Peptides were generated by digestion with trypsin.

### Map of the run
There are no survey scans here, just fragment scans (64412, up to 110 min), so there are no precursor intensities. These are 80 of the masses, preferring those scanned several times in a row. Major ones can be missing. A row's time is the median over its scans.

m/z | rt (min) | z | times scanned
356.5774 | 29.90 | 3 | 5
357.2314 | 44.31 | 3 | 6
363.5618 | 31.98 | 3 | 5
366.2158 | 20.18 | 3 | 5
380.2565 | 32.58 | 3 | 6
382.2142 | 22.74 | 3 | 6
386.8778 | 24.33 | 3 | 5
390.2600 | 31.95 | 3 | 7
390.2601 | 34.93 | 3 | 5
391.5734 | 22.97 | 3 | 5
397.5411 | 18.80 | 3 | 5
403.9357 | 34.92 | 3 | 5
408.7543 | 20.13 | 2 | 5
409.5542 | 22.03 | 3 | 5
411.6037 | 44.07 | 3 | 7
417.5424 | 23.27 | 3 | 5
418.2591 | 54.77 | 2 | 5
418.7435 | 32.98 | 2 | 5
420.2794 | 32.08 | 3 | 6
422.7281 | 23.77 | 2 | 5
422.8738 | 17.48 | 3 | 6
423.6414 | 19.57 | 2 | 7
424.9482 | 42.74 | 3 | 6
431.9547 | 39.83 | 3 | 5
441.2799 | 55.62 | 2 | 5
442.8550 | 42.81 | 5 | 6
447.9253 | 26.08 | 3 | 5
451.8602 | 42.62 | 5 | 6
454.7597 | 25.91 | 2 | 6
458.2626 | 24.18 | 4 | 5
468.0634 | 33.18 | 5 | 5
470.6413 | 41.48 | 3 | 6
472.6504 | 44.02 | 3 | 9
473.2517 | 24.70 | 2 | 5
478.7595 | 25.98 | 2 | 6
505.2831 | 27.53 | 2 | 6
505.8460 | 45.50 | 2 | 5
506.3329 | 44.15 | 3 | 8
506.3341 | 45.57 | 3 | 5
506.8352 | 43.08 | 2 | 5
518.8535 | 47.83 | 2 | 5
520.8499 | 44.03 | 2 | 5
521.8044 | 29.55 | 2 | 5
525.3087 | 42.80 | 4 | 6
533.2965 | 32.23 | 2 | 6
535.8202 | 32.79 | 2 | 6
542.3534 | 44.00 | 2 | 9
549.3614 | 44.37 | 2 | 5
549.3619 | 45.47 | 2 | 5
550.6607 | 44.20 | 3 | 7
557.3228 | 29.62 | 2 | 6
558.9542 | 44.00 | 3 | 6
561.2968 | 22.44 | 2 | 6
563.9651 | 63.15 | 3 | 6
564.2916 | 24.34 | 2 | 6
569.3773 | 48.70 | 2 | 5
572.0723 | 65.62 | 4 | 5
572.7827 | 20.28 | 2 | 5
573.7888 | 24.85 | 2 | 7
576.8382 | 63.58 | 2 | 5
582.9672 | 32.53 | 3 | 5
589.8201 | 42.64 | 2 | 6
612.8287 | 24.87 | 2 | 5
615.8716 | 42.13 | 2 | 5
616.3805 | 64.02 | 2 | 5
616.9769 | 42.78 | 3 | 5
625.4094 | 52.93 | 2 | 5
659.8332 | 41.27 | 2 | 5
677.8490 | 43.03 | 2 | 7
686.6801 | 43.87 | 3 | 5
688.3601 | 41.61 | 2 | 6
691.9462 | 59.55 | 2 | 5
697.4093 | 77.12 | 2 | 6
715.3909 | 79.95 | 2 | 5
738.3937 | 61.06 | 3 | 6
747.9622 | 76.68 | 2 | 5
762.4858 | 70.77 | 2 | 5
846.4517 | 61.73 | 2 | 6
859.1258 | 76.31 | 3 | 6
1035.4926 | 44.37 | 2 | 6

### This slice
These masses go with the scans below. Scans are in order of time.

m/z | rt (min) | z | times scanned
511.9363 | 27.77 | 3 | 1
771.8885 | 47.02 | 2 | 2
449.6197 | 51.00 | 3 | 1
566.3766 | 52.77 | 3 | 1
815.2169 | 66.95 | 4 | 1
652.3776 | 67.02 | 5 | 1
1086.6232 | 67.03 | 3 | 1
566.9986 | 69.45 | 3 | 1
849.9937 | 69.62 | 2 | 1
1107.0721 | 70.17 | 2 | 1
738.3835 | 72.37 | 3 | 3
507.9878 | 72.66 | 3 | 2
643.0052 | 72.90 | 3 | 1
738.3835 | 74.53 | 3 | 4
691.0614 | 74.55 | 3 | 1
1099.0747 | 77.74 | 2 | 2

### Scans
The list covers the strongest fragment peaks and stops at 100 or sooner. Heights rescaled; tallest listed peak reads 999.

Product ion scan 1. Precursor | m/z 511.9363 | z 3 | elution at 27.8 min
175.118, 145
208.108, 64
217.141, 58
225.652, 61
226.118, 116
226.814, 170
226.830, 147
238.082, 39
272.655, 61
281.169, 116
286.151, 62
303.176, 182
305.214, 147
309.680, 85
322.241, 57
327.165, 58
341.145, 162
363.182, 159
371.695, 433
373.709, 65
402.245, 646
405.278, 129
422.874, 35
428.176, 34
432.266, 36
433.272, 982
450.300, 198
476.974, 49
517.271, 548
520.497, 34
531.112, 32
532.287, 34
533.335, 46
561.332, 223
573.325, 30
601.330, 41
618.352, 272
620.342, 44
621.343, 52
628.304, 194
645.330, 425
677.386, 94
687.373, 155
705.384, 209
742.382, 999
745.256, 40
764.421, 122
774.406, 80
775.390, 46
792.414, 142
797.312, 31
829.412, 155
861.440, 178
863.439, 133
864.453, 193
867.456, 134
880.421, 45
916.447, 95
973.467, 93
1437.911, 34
Annotation: 175.118 = y1 +R, 303.176 = y3 +GA, 402.245 = y4 +V, 517.271 = y5 +D, 645.330 = y6 +Q, 742.382 = y7 +P, 371.695 = y7++, 829.412 = y8 +S, 916.447 = y9 +S, 973.467 = y10 +G, 433.272 = b1 +[+304.2071]-Q, 561.332 = b2 +Q, 618.352 = b3 +G, 705.384 = b4 +S, 792.414 = b5 +S, 286.151 = y3-NH3, 628.304 = y6-NH3, 363.182 = y7-NH3++, 601.330 = b3-NH3, 687.373 = b4-H2O, 774.406 = b5-H2O, 775.390 = b5-NH3, 405.278 = a1, 533.335 = a2, 677.386 = a4, 764.421 = a5, 226.118 = int(PQ), 341.145 = int(PQD), 428.176 = int(SPQD), 305.214 = cleaved tag
Candidates:
#1 [+304.2071]-QQGSSPQDVGAR 99%

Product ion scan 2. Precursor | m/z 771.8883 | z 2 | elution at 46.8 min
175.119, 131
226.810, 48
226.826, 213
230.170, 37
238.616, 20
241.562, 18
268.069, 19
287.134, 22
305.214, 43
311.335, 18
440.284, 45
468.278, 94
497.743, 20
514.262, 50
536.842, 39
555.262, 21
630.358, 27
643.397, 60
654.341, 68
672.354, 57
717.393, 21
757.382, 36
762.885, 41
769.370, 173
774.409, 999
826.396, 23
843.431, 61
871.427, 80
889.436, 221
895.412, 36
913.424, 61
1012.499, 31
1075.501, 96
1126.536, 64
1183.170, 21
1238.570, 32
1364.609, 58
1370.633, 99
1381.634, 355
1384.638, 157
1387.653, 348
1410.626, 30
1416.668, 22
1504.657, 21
Annotation: 175.119 = y1 +R, 630.358 = y5, 717.393 = y6 +S, 774.409 = y7 +G, 889.436 = y8 +N[+0.9840], 1075.501 = y10 +GE, 468.278 = b1 +[+304.2071]-Y, 654.341 = b3 +GE, 769.370 = b4 +N[+0.9840], 826.396 = b5 +G, 913.424 = b6 +S, 1012.499 = b7 +V, 1126.536 = b8 +N, 287.134 = y2-NH3, 514.262 = y4-NH3, 757.382 = y7-NH3, 871.427 = y8-H2O, 895.412 = b6-H2O, 440.284 = a1, 762.885 = parent-H2O++, 305.214 = cleaved tag
Candidates:
#1 [+304.2071]-YGEN[+0.9840]GSVNLER 99%

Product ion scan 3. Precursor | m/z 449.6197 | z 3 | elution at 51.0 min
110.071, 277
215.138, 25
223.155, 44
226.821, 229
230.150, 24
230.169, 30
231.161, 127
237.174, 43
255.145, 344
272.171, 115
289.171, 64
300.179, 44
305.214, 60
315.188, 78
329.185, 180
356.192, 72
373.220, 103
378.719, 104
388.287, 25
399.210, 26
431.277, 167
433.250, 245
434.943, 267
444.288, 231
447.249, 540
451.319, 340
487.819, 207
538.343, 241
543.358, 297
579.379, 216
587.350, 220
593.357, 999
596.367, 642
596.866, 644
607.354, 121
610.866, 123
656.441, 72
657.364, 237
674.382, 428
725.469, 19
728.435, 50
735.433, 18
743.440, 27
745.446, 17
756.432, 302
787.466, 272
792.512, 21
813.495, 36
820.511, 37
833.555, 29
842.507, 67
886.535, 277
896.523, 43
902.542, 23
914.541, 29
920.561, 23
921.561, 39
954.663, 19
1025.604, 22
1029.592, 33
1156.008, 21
Annotation: 272.171 = y2 +PR, 373.220 = y3 +T, 587.350 = y5 +TL, 674.382 = y6 +S, 787.466 = y7 +L, 886.535 = y8 +V, 231.161 = b1++ +[+304.2071]-R, 431.277 = b5++, 487.819 = b6++ +L, 538.343 = b7++ +T, 255.145 = y2-NH3, 356.192 = y3-NH3, 329.185 = y6-NH3++, 543.358 = b2-NH3, 656.441 = b3-NH3, 305.214 = cleaved tag
Candidates:
#1 [+304.2071]-RVLSTLTPR 99%

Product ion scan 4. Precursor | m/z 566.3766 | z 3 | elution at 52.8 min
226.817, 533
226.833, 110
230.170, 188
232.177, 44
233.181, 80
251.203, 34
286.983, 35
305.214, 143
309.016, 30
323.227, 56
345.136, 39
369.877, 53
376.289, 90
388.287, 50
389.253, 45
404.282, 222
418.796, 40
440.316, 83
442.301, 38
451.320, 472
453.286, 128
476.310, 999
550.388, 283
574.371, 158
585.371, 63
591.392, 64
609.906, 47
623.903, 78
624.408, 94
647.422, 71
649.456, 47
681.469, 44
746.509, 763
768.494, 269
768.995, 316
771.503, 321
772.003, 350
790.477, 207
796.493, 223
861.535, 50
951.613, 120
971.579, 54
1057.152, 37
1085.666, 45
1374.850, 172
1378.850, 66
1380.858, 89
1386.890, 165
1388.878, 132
Annotation: 451.320 = y1 +K[+304.2071], 550.388 = y2 +V, 649.456 = y3 +V, 746.509 = y4 +P, 861.535 = y5 +D, 647.422 = y6++ +K[+304.2071], 404.282 = b1 +[+304.2071]-V, 418.796 = b2++ +K[+304.2071], 951.613 = b3 +D, 476.310 = b3++, 574.371 = b5++ +PV, 623.903 = b6++ +V, 376.289 = a1, 305.214 = cleaved tag, 624.408 = b6++ 13C
Candidates:
#1 [+304.2071]-VK[+304.2071]DPVVK[+304.2071] 99%

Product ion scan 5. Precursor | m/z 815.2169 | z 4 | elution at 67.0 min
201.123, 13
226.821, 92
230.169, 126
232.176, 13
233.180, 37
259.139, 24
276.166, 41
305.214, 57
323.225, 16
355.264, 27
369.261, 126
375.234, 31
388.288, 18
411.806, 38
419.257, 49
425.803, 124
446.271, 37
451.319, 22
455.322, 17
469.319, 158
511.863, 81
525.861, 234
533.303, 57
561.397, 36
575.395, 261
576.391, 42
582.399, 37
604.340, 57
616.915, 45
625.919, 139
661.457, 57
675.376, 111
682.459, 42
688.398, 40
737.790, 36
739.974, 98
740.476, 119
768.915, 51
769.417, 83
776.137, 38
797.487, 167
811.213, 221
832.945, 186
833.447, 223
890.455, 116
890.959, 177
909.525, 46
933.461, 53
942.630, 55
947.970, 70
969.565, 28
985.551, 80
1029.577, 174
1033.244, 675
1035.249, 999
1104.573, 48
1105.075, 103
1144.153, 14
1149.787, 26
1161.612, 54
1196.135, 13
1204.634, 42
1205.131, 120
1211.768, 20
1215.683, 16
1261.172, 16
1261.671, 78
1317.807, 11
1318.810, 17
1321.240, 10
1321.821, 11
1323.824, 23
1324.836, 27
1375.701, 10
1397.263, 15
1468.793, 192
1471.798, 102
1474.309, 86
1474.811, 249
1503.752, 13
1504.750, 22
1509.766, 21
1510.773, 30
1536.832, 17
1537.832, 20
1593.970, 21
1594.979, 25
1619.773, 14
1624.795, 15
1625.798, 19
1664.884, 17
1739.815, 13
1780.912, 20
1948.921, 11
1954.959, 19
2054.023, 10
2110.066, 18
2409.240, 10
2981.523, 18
Annotation: 276.166 = y2 +TR, 375.234 = y3 +V, 446.271 = y4 +A, 533.303 = y5 +S, 604.340 = y6 +A, 675.376 = y7 +A, 933.461 = y9 +EE, 1536.832 = y12 +GK[+304.2071]N, 768.915 = y12++, 1664.884 = y13 +Q, 832.945 = y13++, 890.455 = y14++ +D, 947.970 = y15++ +D, 1104.573 = y18++ +VTL, 1204.634 = y20++ +SL, 1261.172 = y21++ +I, 369.261 = b1++ +[+304.2071]-K[+304.2071], 425.803 = b2++ +I, 469.319 = b3++ +S, 525.861 = b4++ +L, 1149.787 = b5 +V, 575.395 = b5++, 625.919 = b6++ +T, 682.459 = b7++ +L, 739.974 = b8++ +D, 1593.970 = b9 +D, 797.487 = b9++, 737.790 = b12+++ +QGK[+304.2071], 259.139 = y2-NH3, 616.915 = b6-H2O++, 305.214 = cleaved tag, 740.476 = b8++ 13C, 769.417 = y12++ 13C, 833.447 = y13++ 13C, 890.959 = y14++ 13C, 1105.075 = y18++ 13C, 1537.832 = y12 13C, 1594.979 = b9 13C
Candidates:
#1 [+304.2071]-K[+304.2071]ISLVTLDDQGK[+304.2071]NEEAASAVTR 99%
Apparently also in the isolation window: [+304.2071]-NPATPLAPLK[+304.2071], 2+, precursor 815.51. Ions: 451.319 = y1, 661.457 = y3, 688.398 = b4, 942.630 = y6, 969.565 = b7, 1211.768 = y9

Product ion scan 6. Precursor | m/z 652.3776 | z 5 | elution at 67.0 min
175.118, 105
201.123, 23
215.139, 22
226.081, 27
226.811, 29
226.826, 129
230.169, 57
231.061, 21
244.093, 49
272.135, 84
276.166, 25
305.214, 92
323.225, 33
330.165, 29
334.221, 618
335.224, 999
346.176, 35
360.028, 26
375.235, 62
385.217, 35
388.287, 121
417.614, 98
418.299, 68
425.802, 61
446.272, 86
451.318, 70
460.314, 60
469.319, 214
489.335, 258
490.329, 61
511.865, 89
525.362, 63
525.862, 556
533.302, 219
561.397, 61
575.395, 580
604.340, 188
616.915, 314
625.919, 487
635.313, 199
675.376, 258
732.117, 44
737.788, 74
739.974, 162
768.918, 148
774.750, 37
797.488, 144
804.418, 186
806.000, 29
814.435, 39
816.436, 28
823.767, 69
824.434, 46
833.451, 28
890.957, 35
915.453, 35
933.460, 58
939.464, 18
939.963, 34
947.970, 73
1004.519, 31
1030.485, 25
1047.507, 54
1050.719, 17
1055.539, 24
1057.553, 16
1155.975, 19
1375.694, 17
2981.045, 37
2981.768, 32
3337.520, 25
Same neutral mass as scan 5, at another charge and at about the same time. Recurring here: that scan's y3, y4, y5, y6, y7, y9, y12++ and y15++.
Annotation: 175.118 = y1 +R, 276.166 = y2 +T, 375.235 = y3 +V, 446.272 = y4 +A, 533.302 = y5 +S, 604.340 = y6 +A, 675.376 = y7 +A, 804.418 = y8 +E, 933.460 = y9 +E, 1047.507 = y10 +N, 768.918 = y12++ +GK[+304.2071], 947.970 = y15++ +DDQ, 1004.519 = y16++ +L, 425.802 = b2++ +[+304.2071]-K[+304.2071]I, 469.319 = b3++ +S, 1050.719 = b4 +L, 525.862 = b4++, 575.395 = b5++ +V, 625.919 = b6++ +T, 739.974 = b8++ +LD, 797.488 = b9++ +D, 737.788 = b12+++ +QGK[+304.2071], 915.453 = y9-H2O, 1030.485 = y10-NH3, 824.434 = y13-NH3++, 939.464 = y15-NH3++, 460.314 = b3-H2O++, 616.915 = b6-H2O++, 201.123 = int(IS), 215.139 = int(TL), 231.061 = int(DD), 244.093 = int(DQ), 330.165 = int(TLD), 490.329 = int(GK[+304.2071]), 305.214 = cleaved tag, 939.963 = y15-NH3++ 13C
Candidates:
#1 [+304.2071]-K[+304.2071]ISLVTLDDQGK[+304.2071]NEEAASAVTR 99%

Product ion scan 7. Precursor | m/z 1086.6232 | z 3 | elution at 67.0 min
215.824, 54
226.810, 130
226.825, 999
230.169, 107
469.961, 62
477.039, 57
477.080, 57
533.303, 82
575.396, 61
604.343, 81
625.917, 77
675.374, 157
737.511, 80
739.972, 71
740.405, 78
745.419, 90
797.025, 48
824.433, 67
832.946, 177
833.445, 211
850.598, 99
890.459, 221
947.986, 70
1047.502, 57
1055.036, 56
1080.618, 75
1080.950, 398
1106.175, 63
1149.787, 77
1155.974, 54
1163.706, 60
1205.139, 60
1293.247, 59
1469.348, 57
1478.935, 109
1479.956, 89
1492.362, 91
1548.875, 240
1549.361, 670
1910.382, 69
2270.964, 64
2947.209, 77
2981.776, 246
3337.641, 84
The same neutral mass as scan 6, in a different charge state and at about the same time. Recurring here: that scan's b5++, b6++, b8++, y5, y6, y7 and y10.
Annotation: 533.303 = y5, 604.343 = y6 +A, 675.374 = y7 +A, 1047.502 = y10 +NEE, 740.405 = y11++ +K[+304.2071], 832.946 = y13++ +QG, 890.459 = y14++ +D, 1055.036 = y17++ +TLD, 737.511 = b1 +[+304.2071]-K[+304.2071], 850.598 = b2 +I, 1149.787 = b5 +SLV, 575.396 = b5++, 625.917 = b6++ +T, 1478.935 = b8 +LD, 739.972 = b8++, 1106.175 = b12++, 824.433 = y13-NH3++, 1080.618 = parent-H2O+++, 1080.950 = parent-NH3+++, 833.445 = y13++ 13C
Candidates:
#1 [+304.2071]-K[+304.2071]ISLVTLDDQGK[+304.2071]NEEAASAVTR 99%

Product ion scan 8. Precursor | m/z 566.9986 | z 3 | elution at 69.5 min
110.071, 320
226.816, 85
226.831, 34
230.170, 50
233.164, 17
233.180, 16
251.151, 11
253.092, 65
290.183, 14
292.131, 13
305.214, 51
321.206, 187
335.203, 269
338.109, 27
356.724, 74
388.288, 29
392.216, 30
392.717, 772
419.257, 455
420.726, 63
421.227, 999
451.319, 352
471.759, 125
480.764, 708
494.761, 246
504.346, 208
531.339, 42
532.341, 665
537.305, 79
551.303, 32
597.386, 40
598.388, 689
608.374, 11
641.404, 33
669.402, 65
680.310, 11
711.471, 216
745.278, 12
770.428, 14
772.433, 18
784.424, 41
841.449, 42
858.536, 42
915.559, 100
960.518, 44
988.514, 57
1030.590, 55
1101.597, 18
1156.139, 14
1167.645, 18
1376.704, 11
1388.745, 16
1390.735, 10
Annotation: 451.319 = y1 +K[+304.2071], 598.388 = y2 +F, 711.471 = y3 +I, 858.536 = y4 +F, 915.559 = y5 +G, 1030.590 = y6 +D, 1167.645 = y7 +H, 419.257 = b1 +[+304.2071]-N, 532.341 = b2 +I, 669.402 = b3 +H, 335.203 = b3++, 784.424 = b4 +D, 392.717 = b4++, 841.449 = b5 +G, 421.227 = b5++, 988.514 = b6 +F, 494.761 = b6++, 1101.597 = b7 +I, 551.303 = b7++, 504.346 = a2, 641.404 = a3, 960.518 = a6, 251.151 = int(IH), 253.092 = int(HD), 110.071 = imm. H, 305.214 = cleaved tag
Candidates:
#1 [+304.2071]-NIHDGFIFK[+304.2071] 99%

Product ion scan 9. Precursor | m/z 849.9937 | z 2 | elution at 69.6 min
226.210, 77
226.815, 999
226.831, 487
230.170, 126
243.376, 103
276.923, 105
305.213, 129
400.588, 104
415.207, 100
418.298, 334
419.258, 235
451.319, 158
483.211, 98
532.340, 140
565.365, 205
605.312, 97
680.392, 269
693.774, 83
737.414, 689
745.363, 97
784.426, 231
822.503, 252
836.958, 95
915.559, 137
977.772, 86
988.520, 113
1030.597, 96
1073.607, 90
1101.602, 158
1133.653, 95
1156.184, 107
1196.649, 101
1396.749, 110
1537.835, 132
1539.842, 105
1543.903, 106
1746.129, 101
The same neutral mass as scan 8, at another charge and at about the same time. The peaks in common include that scan's b1, b2, b4, b6, b7, y1, y5 and y6.
Annotation: 451.319 = y1 +K[+304.2071], 915.559 = y5, 1030.597 = y6 +D, 419.258 = b1 +[+304.2071]-N, 532.340 = b2 +I, 784.426 = b4 +HD, 988.520 = b6 +GF, 1101.602 = b7 +I, 1073.607 = a7, 305.213 = cleaved tag
Candidates:
#1 [+304.2071]-NIHDGFIFK[+304.2071] 99%

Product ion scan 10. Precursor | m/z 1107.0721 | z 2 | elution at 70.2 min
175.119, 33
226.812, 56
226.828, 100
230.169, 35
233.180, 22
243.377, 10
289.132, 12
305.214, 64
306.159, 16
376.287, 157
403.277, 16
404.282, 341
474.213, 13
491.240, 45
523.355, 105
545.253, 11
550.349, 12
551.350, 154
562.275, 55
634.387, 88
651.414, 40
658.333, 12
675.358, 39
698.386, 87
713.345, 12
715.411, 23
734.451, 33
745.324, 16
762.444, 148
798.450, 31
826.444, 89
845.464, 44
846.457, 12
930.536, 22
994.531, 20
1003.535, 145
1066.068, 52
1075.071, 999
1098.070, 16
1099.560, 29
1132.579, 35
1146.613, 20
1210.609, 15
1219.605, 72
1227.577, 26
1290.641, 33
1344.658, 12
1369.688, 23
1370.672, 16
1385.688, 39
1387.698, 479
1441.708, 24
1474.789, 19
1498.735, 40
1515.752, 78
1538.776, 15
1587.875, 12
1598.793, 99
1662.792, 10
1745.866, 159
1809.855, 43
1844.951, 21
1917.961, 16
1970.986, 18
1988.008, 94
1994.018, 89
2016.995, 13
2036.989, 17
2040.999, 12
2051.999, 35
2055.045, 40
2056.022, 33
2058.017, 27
Annotation: 175.119 = y1 +R, 306.159 = y2 +M, 491.240 = y5 +GGA, 562.275 = y6 +A, 675.358 = y7 +I, 845.464 = y9 +GI, 1003.535 = y11 +GT, 1132.579 = y12 +E, 1219.605 = y13 +S, 1290.641 = y14 +A, 1387.698 = y15 +P, 1515.752 = y16 +Q, 1662.792 = y17 +M[+15.9949], 1809.855 = y18 +F, 404.282 = b1 +[+304.2071]-V, 551.350 = b2 +F, 698.386 = b3 +M[+15.9949], 826.444 = b4 +Q, 994.531 = b6 +PA, 1210.609 = b8 +SE, 1538.776 = b12, 289.132 = y2-NH3, 474.213 = y5-NH3, 545.253 = y6-NH3, 658.333 = y7-NH3, 1369.688 = y15-H2O, 1370.672 = y15-NH3, 1498.735 = y16-NH3, 1598.793 = y17-CH4SO, 1745.866 = y18-CH4SO, 634.387 = b3-CH4SO, 762.444 = b4-CH4SO, 930.536 = b6-CH4SO, 1146.613 = b8-CH4SO, 1474.789 = b12-CH4SO, 1587.875 = b13-CH4SO, 376.287 = a1, 523.355 = a2, 798.450 = a4, 1075.071 = parent-CH4SO++, 1098.070 = parent-H2O++, 305.214 = cleaved tag
Candidates:
#1 [+304.2071]-VFM[+15.9949]QPASEGTGIIAGGAMR 99%

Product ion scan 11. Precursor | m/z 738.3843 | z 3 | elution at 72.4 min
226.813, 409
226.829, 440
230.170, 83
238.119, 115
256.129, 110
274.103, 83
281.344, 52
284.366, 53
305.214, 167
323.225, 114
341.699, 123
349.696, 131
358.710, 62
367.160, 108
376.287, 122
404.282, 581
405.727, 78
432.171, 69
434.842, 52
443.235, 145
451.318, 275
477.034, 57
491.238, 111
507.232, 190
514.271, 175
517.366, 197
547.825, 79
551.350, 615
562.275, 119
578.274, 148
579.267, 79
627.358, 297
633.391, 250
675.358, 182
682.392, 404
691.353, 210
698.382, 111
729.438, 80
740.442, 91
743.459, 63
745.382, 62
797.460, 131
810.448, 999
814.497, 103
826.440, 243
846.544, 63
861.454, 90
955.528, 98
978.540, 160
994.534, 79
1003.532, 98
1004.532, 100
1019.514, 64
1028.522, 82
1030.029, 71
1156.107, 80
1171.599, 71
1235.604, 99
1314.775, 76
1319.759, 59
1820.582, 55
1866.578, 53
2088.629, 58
Annotation: 507.232 = y5, 578.274 = y6 +A, 691.353 = y7 +I, 861.454 = y9 +GI, 1019.514 = y11 +GT, 1235.604 = y13 +SE, 404.282 = b1 +[+304.2071]-V, 551.350 = b2 +F, 682.392 = b3 +M, 810.448 = b4 +Q, 978.540 = b6 +PA, 443.235 = y5-CH4SO, 514.271 = y6-CH4SO, 627.358 = y7-CH4SO, 740.442 = y8-CH4SO, 797.460 = y9-CH4SO, 955.528 = y11-CH4SO, 1171.599 = y13-CH4SO, 376.287 = a1, 238.119 = int(PAS-H2O), 256.129 = int(PAS), 274.103 = int(SEG), 305.214 = cleaved tag
Candidates:
#1 [+304.2071]-VFMQPASEGTGIIAGGAM[+15.9949]R 99%

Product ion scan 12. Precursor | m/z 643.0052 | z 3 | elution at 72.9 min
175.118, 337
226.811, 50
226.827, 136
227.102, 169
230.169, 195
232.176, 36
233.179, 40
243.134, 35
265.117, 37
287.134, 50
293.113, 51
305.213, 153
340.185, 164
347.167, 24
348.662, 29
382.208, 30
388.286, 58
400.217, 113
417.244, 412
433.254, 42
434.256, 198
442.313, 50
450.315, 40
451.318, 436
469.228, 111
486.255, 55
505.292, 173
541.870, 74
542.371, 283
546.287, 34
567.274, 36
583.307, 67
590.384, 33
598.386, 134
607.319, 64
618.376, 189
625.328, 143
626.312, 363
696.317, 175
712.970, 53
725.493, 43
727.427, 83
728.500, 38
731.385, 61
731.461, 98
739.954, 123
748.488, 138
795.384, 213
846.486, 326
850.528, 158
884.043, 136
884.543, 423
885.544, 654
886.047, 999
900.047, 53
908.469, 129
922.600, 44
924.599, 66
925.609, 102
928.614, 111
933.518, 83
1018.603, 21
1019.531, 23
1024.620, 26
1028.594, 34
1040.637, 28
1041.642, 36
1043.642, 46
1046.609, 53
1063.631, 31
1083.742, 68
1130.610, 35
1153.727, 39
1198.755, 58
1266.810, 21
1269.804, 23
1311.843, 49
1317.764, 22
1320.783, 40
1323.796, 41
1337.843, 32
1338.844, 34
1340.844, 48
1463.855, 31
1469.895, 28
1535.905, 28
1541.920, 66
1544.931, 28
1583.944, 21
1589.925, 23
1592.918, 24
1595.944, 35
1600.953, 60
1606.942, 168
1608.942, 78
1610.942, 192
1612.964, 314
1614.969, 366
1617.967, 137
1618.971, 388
Annotation: 451.318 = y1 +K[+304.2071], 598.386 = y2 +F, 727.427 = y3 +E, 1019.531 = y5 +YE, 567.274 = b2 +[+304.2071]-M[+15.9949]D, 696.317 = b3 +E, 795.384 = b4 +V, 908.469 = b5 +I, 731.385 = b4-CH4SO, 305.213 = cleaved tag
Candidates:
#1 [+304.2071]-M[+15.9949]DEVIYEEFK[+304.2071] 90%
Apparently also in the isolation window: [+304.2071]-EALLDSLK[+304.2071]K[+304.2071], 3+, precursor 643.74. Ions: 505.292 = b2, 618.376 = b3, 731.461 = b4, 846.486 = b5, 933.518 = b6, 1198.755 = y5, 1311.843 = y6

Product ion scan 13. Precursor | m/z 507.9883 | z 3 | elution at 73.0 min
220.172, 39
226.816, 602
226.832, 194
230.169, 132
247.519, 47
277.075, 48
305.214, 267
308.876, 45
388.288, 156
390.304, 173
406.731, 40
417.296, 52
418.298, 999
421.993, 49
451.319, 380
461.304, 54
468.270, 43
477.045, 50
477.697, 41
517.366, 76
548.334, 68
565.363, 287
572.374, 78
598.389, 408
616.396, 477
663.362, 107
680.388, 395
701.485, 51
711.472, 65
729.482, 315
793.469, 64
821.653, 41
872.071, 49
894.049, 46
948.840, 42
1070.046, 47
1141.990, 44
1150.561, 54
Annotation: 451.319 = y1 +K[+304.2071], 565.363 = y2 +N, 680.388 = y3 +D, 793.469 = y4 +I, 418.298 = b1 +[+304.2071]-I, 616.396 = b3 +PT, 729.482 = b4 +I, 548.334 = y2-NH3, 663.362 = y3-NH3, 598.389 = b3-H2O, 711.472 = b4-H2O, 390.304 = a1, 701.485 = a4, 305.214 = cleaved tag
Candidates:
#1 [+304.2071]-IPTIIDNK[+304.2071] 95%

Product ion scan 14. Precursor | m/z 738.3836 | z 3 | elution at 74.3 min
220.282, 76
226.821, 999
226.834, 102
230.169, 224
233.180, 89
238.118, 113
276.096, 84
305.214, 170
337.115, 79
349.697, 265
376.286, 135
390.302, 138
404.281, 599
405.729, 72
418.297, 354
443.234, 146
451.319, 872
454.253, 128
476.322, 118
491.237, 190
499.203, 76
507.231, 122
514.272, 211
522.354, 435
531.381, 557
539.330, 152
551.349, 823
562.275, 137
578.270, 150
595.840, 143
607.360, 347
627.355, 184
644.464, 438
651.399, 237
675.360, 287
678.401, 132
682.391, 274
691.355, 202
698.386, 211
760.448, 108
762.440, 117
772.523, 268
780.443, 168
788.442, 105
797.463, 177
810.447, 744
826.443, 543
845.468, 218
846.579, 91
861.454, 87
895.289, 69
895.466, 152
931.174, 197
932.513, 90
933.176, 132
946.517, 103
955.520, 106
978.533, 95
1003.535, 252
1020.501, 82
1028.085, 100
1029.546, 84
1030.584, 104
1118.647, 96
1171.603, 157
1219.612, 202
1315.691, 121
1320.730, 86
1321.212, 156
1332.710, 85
Same neutral mass as scan 10, in a different charge state, but 4 min later. The peaks in common include scan 10's b3, b4, y5, y6, y7, y9, y11 and y13.
Annotation: 491.237 = y5, 562.275 = y6 +A, 675.360 = y7 +I, 788.442 = y8 +I, 845.468 = y9 +G, 946.517 = y10 +T, 1003.535 = y11 +G, 1219.612 = y13 +SE, 404.281 = b1 +[+304.2071]-V, 551.349 = b2 +F, 698.386 = b3 +M[+15.9949], 826.443 = b4 +Q, 762.440 = b4-CH4SO, 376.286 = a1, 305.214 = cleaved tag
Candidates:
#1 [+304.2071]-VFM[+15.9949]QPASEGTGIIAGGAMR 99%

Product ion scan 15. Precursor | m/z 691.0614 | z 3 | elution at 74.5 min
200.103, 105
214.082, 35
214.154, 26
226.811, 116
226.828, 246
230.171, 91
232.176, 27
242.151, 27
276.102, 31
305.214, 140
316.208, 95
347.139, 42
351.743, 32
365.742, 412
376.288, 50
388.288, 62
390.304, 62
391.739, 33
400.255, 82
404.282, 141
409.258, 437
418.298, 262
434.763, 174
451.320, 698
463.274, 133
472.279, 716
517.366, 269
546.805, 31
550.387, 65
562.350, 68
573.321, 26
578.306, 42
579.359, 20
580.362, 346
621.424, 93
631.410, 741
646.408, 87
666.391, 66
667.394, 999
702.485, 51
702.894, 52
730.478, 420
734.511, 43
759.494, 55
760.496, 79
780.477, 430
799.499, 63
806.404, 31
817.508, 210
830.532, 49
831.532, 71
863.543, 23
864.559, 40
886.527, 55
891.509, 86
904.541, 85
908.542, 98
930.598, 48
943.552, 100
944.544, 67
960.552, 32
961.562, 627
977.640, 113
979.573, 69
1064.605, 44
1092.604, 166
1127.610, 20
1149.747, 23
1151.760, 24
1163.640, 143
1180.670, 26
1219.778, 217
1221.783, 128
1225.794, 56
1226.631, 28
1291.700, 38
Annotation: 451.320 = y1 +K[+304.2071], 580.362 = y2 +E, 667.394 = y3 +S, 780.477 = y4 +L, 908.542 = y5 +Q, 979.573 = y6 +A, 418.298 = b1 +[+304.2071]-I, 517.366 = b2 +V, 631.410 = b3 +N, 730.478 = b4 +V, 817.508 = b5 +S, 904.541 = b6 +S, 961.562 = b7 +G, 1092.604 = b8 +M, 1163.640 = b9 +A, 1291.700 = b10 +Q, 562.350 = y2-H2O, 891.509 = y5-NH3, 546.805 = y7-H2O++, 799.499 = b5-H2O, 886.527 = b6-H2O, 943.552 = b7-H2O, 944.544 = b7-NH3, 390.304 = a1, 702.485 = a4, 1064.605 = a8, 200.103 = int(AQ), 214.154 = int(QL-CO), 242.151 = int(QL), 276.102 = int(SGM), 347.139 = int(SGMA), 305.214 = cleaved tag
Candidates:
#1 [+304.2071]-IVNVSSGMAQLSEK[+304.2071] 99%

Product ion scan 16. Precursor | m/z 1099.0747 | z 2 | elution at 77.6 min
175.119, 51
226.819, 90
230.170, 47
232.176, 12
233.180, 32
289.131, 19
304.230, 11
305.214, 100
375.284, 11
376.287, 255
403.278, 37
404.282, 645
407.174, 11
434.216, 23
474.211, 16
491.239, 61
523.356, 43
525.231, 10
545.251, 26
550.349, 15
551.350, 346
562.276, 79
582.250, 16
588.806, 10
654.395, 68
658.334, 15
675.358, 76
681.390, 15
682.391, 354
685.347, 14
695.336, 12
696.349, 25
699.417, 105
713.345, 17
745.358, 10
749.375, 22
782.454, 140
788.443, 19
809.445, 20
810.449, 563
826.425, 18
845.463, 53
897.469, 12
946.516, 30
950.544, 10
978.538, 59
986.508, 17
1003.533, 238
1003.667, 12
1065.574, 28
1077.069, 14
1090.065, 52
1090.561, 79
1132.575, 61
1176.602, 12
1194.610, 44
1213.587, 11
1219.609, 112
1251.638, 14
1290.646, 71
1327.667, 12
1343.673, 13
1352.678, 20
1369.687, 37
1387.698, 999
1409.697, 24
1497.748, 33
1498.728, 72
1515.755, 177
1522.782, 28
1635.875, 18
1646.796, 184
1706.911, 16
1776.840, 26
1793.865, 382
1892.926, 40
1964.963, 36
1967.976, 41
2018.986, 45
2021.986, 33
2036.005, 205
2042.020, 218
Compared with scan 14, the neutral mass is about 15.99 Da lighter. Shared peaks include scan 14's y5, y6, y7, y8, y9, y10, y11 and y13. Shifted by that mass: scan 14's b3 to 682.391, b4 to 810.449.
Annotation: 175.119 = y1 +R, 434.216 = y4 +GAM, 491.239 = y5 +G, 562.276 = y6 +A, 675.358 = y7 +I, 788.443 = y8 +I, 845.463 = y9 +G, 946.516 = y10 +T, 1003.533 = y11 +G, 1132.575 = y12 +E, 1219.609 = y13 +S, 1290.646 = y14 +A, 1387.698 = y15 +P, 1515.755 = y16 +Q, 1646.796 = y17 +M, 1793.865 = y18 +F, 404.282 = b1 +[+304.2071]-V, 551.350 = b2 +F, 682.391 = b3 +M, 810.449 = b4 +Q, 978.538 = b6 +PA, 1065.574 = b7 +S, 1194.610 = b8 +E, 1251.638 = b9 +G, 1352.678 = b10 +T, 1409.697 = b11 +G, 1522.782 = b12 +I, 1635.875 = b13 +I, 1706.911 = b14 +A, 289.131 = y2-NH3, 474.211 = y5-NH3, 545.251 = y6-NH3, 658.334 = y7-NH3, 986.508 = y11-NH3, 1369.687 = y15-H2O, 685.347 = y15-H2O++, 1497.748 = y16-H2O, 1498.728 = y16-NH3, 749.375 = y16-H2O++, 1776.840 = y18-NH3, 1176.602 = b8-H2O, 376.287 = a1, 523.356 = a2, 654.395 = a3, 782.454 = a4, 950.544 = a6, 1090.065 = parent-H2O++, 1090.561 = parent-NH3++, 407.174 = int(FMQ), 305.214 = cleaved tag
Candidates:
#1 [+304.2071]-VFMQPASEGTGIIAGGAMR 99%

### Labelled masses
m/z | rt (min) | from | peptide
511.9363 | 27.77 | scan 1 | [+304.2071]-QQGSSPQDVGAR
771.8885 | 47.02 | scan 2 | [+304.2071]-YGEN[+0.9840]GSVNLER
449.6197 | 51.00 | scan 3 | [+304.2071]-RVLSTLTPR
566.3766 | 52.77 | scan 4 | [+304.2071]-VK[+304.2071]DPVVK[+304.2071]
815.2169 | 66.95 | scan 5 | [+304.2071]-K[+304.2071]ISLVTLDDQGK[+304.2071]NEEAASAVTR
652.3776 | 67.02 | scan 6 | [+304.2071]-K[+304.2071]ISLVTLDDQGK[+304.2071]NEEAASAVTR
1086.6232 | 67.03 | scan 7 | [+304.2071]-K[+304.2071]ISLVTLDDQGK[+304.2071]NEEAASAVTR
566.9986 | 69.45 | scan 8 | [+304.2071]-NIHDGFIFK[+304.2071]
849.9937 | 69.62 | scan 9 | [+304.2071]-NIHDGFIFK[+304.2071]
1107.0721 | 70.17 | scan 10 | [+304.2071]-VFM[+15.9949]QPASEGTGIIAGGAMR
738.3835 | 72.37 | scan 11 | [+304.2071]-VFMQPASEGTGIIAGGAM[+15.9949]R
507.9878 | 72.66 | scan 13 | [+304.2071]-IPTIIDNK[+304.2071]
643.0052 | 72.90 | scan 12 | [+304.2071]-M[+15.9949]DEVIYEEFK[+304.2071]
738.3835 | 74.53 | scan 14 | [+304.2071]-VFM[+15.9949]QPASEGTGIIAGGAMR
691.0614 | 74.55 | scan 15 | [+304.2071]-IVNVSSGMAQLSEK[+304.2071]
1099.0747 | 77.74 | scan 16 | [+304.2071]-VFMQPASEGTGIIAGGAMR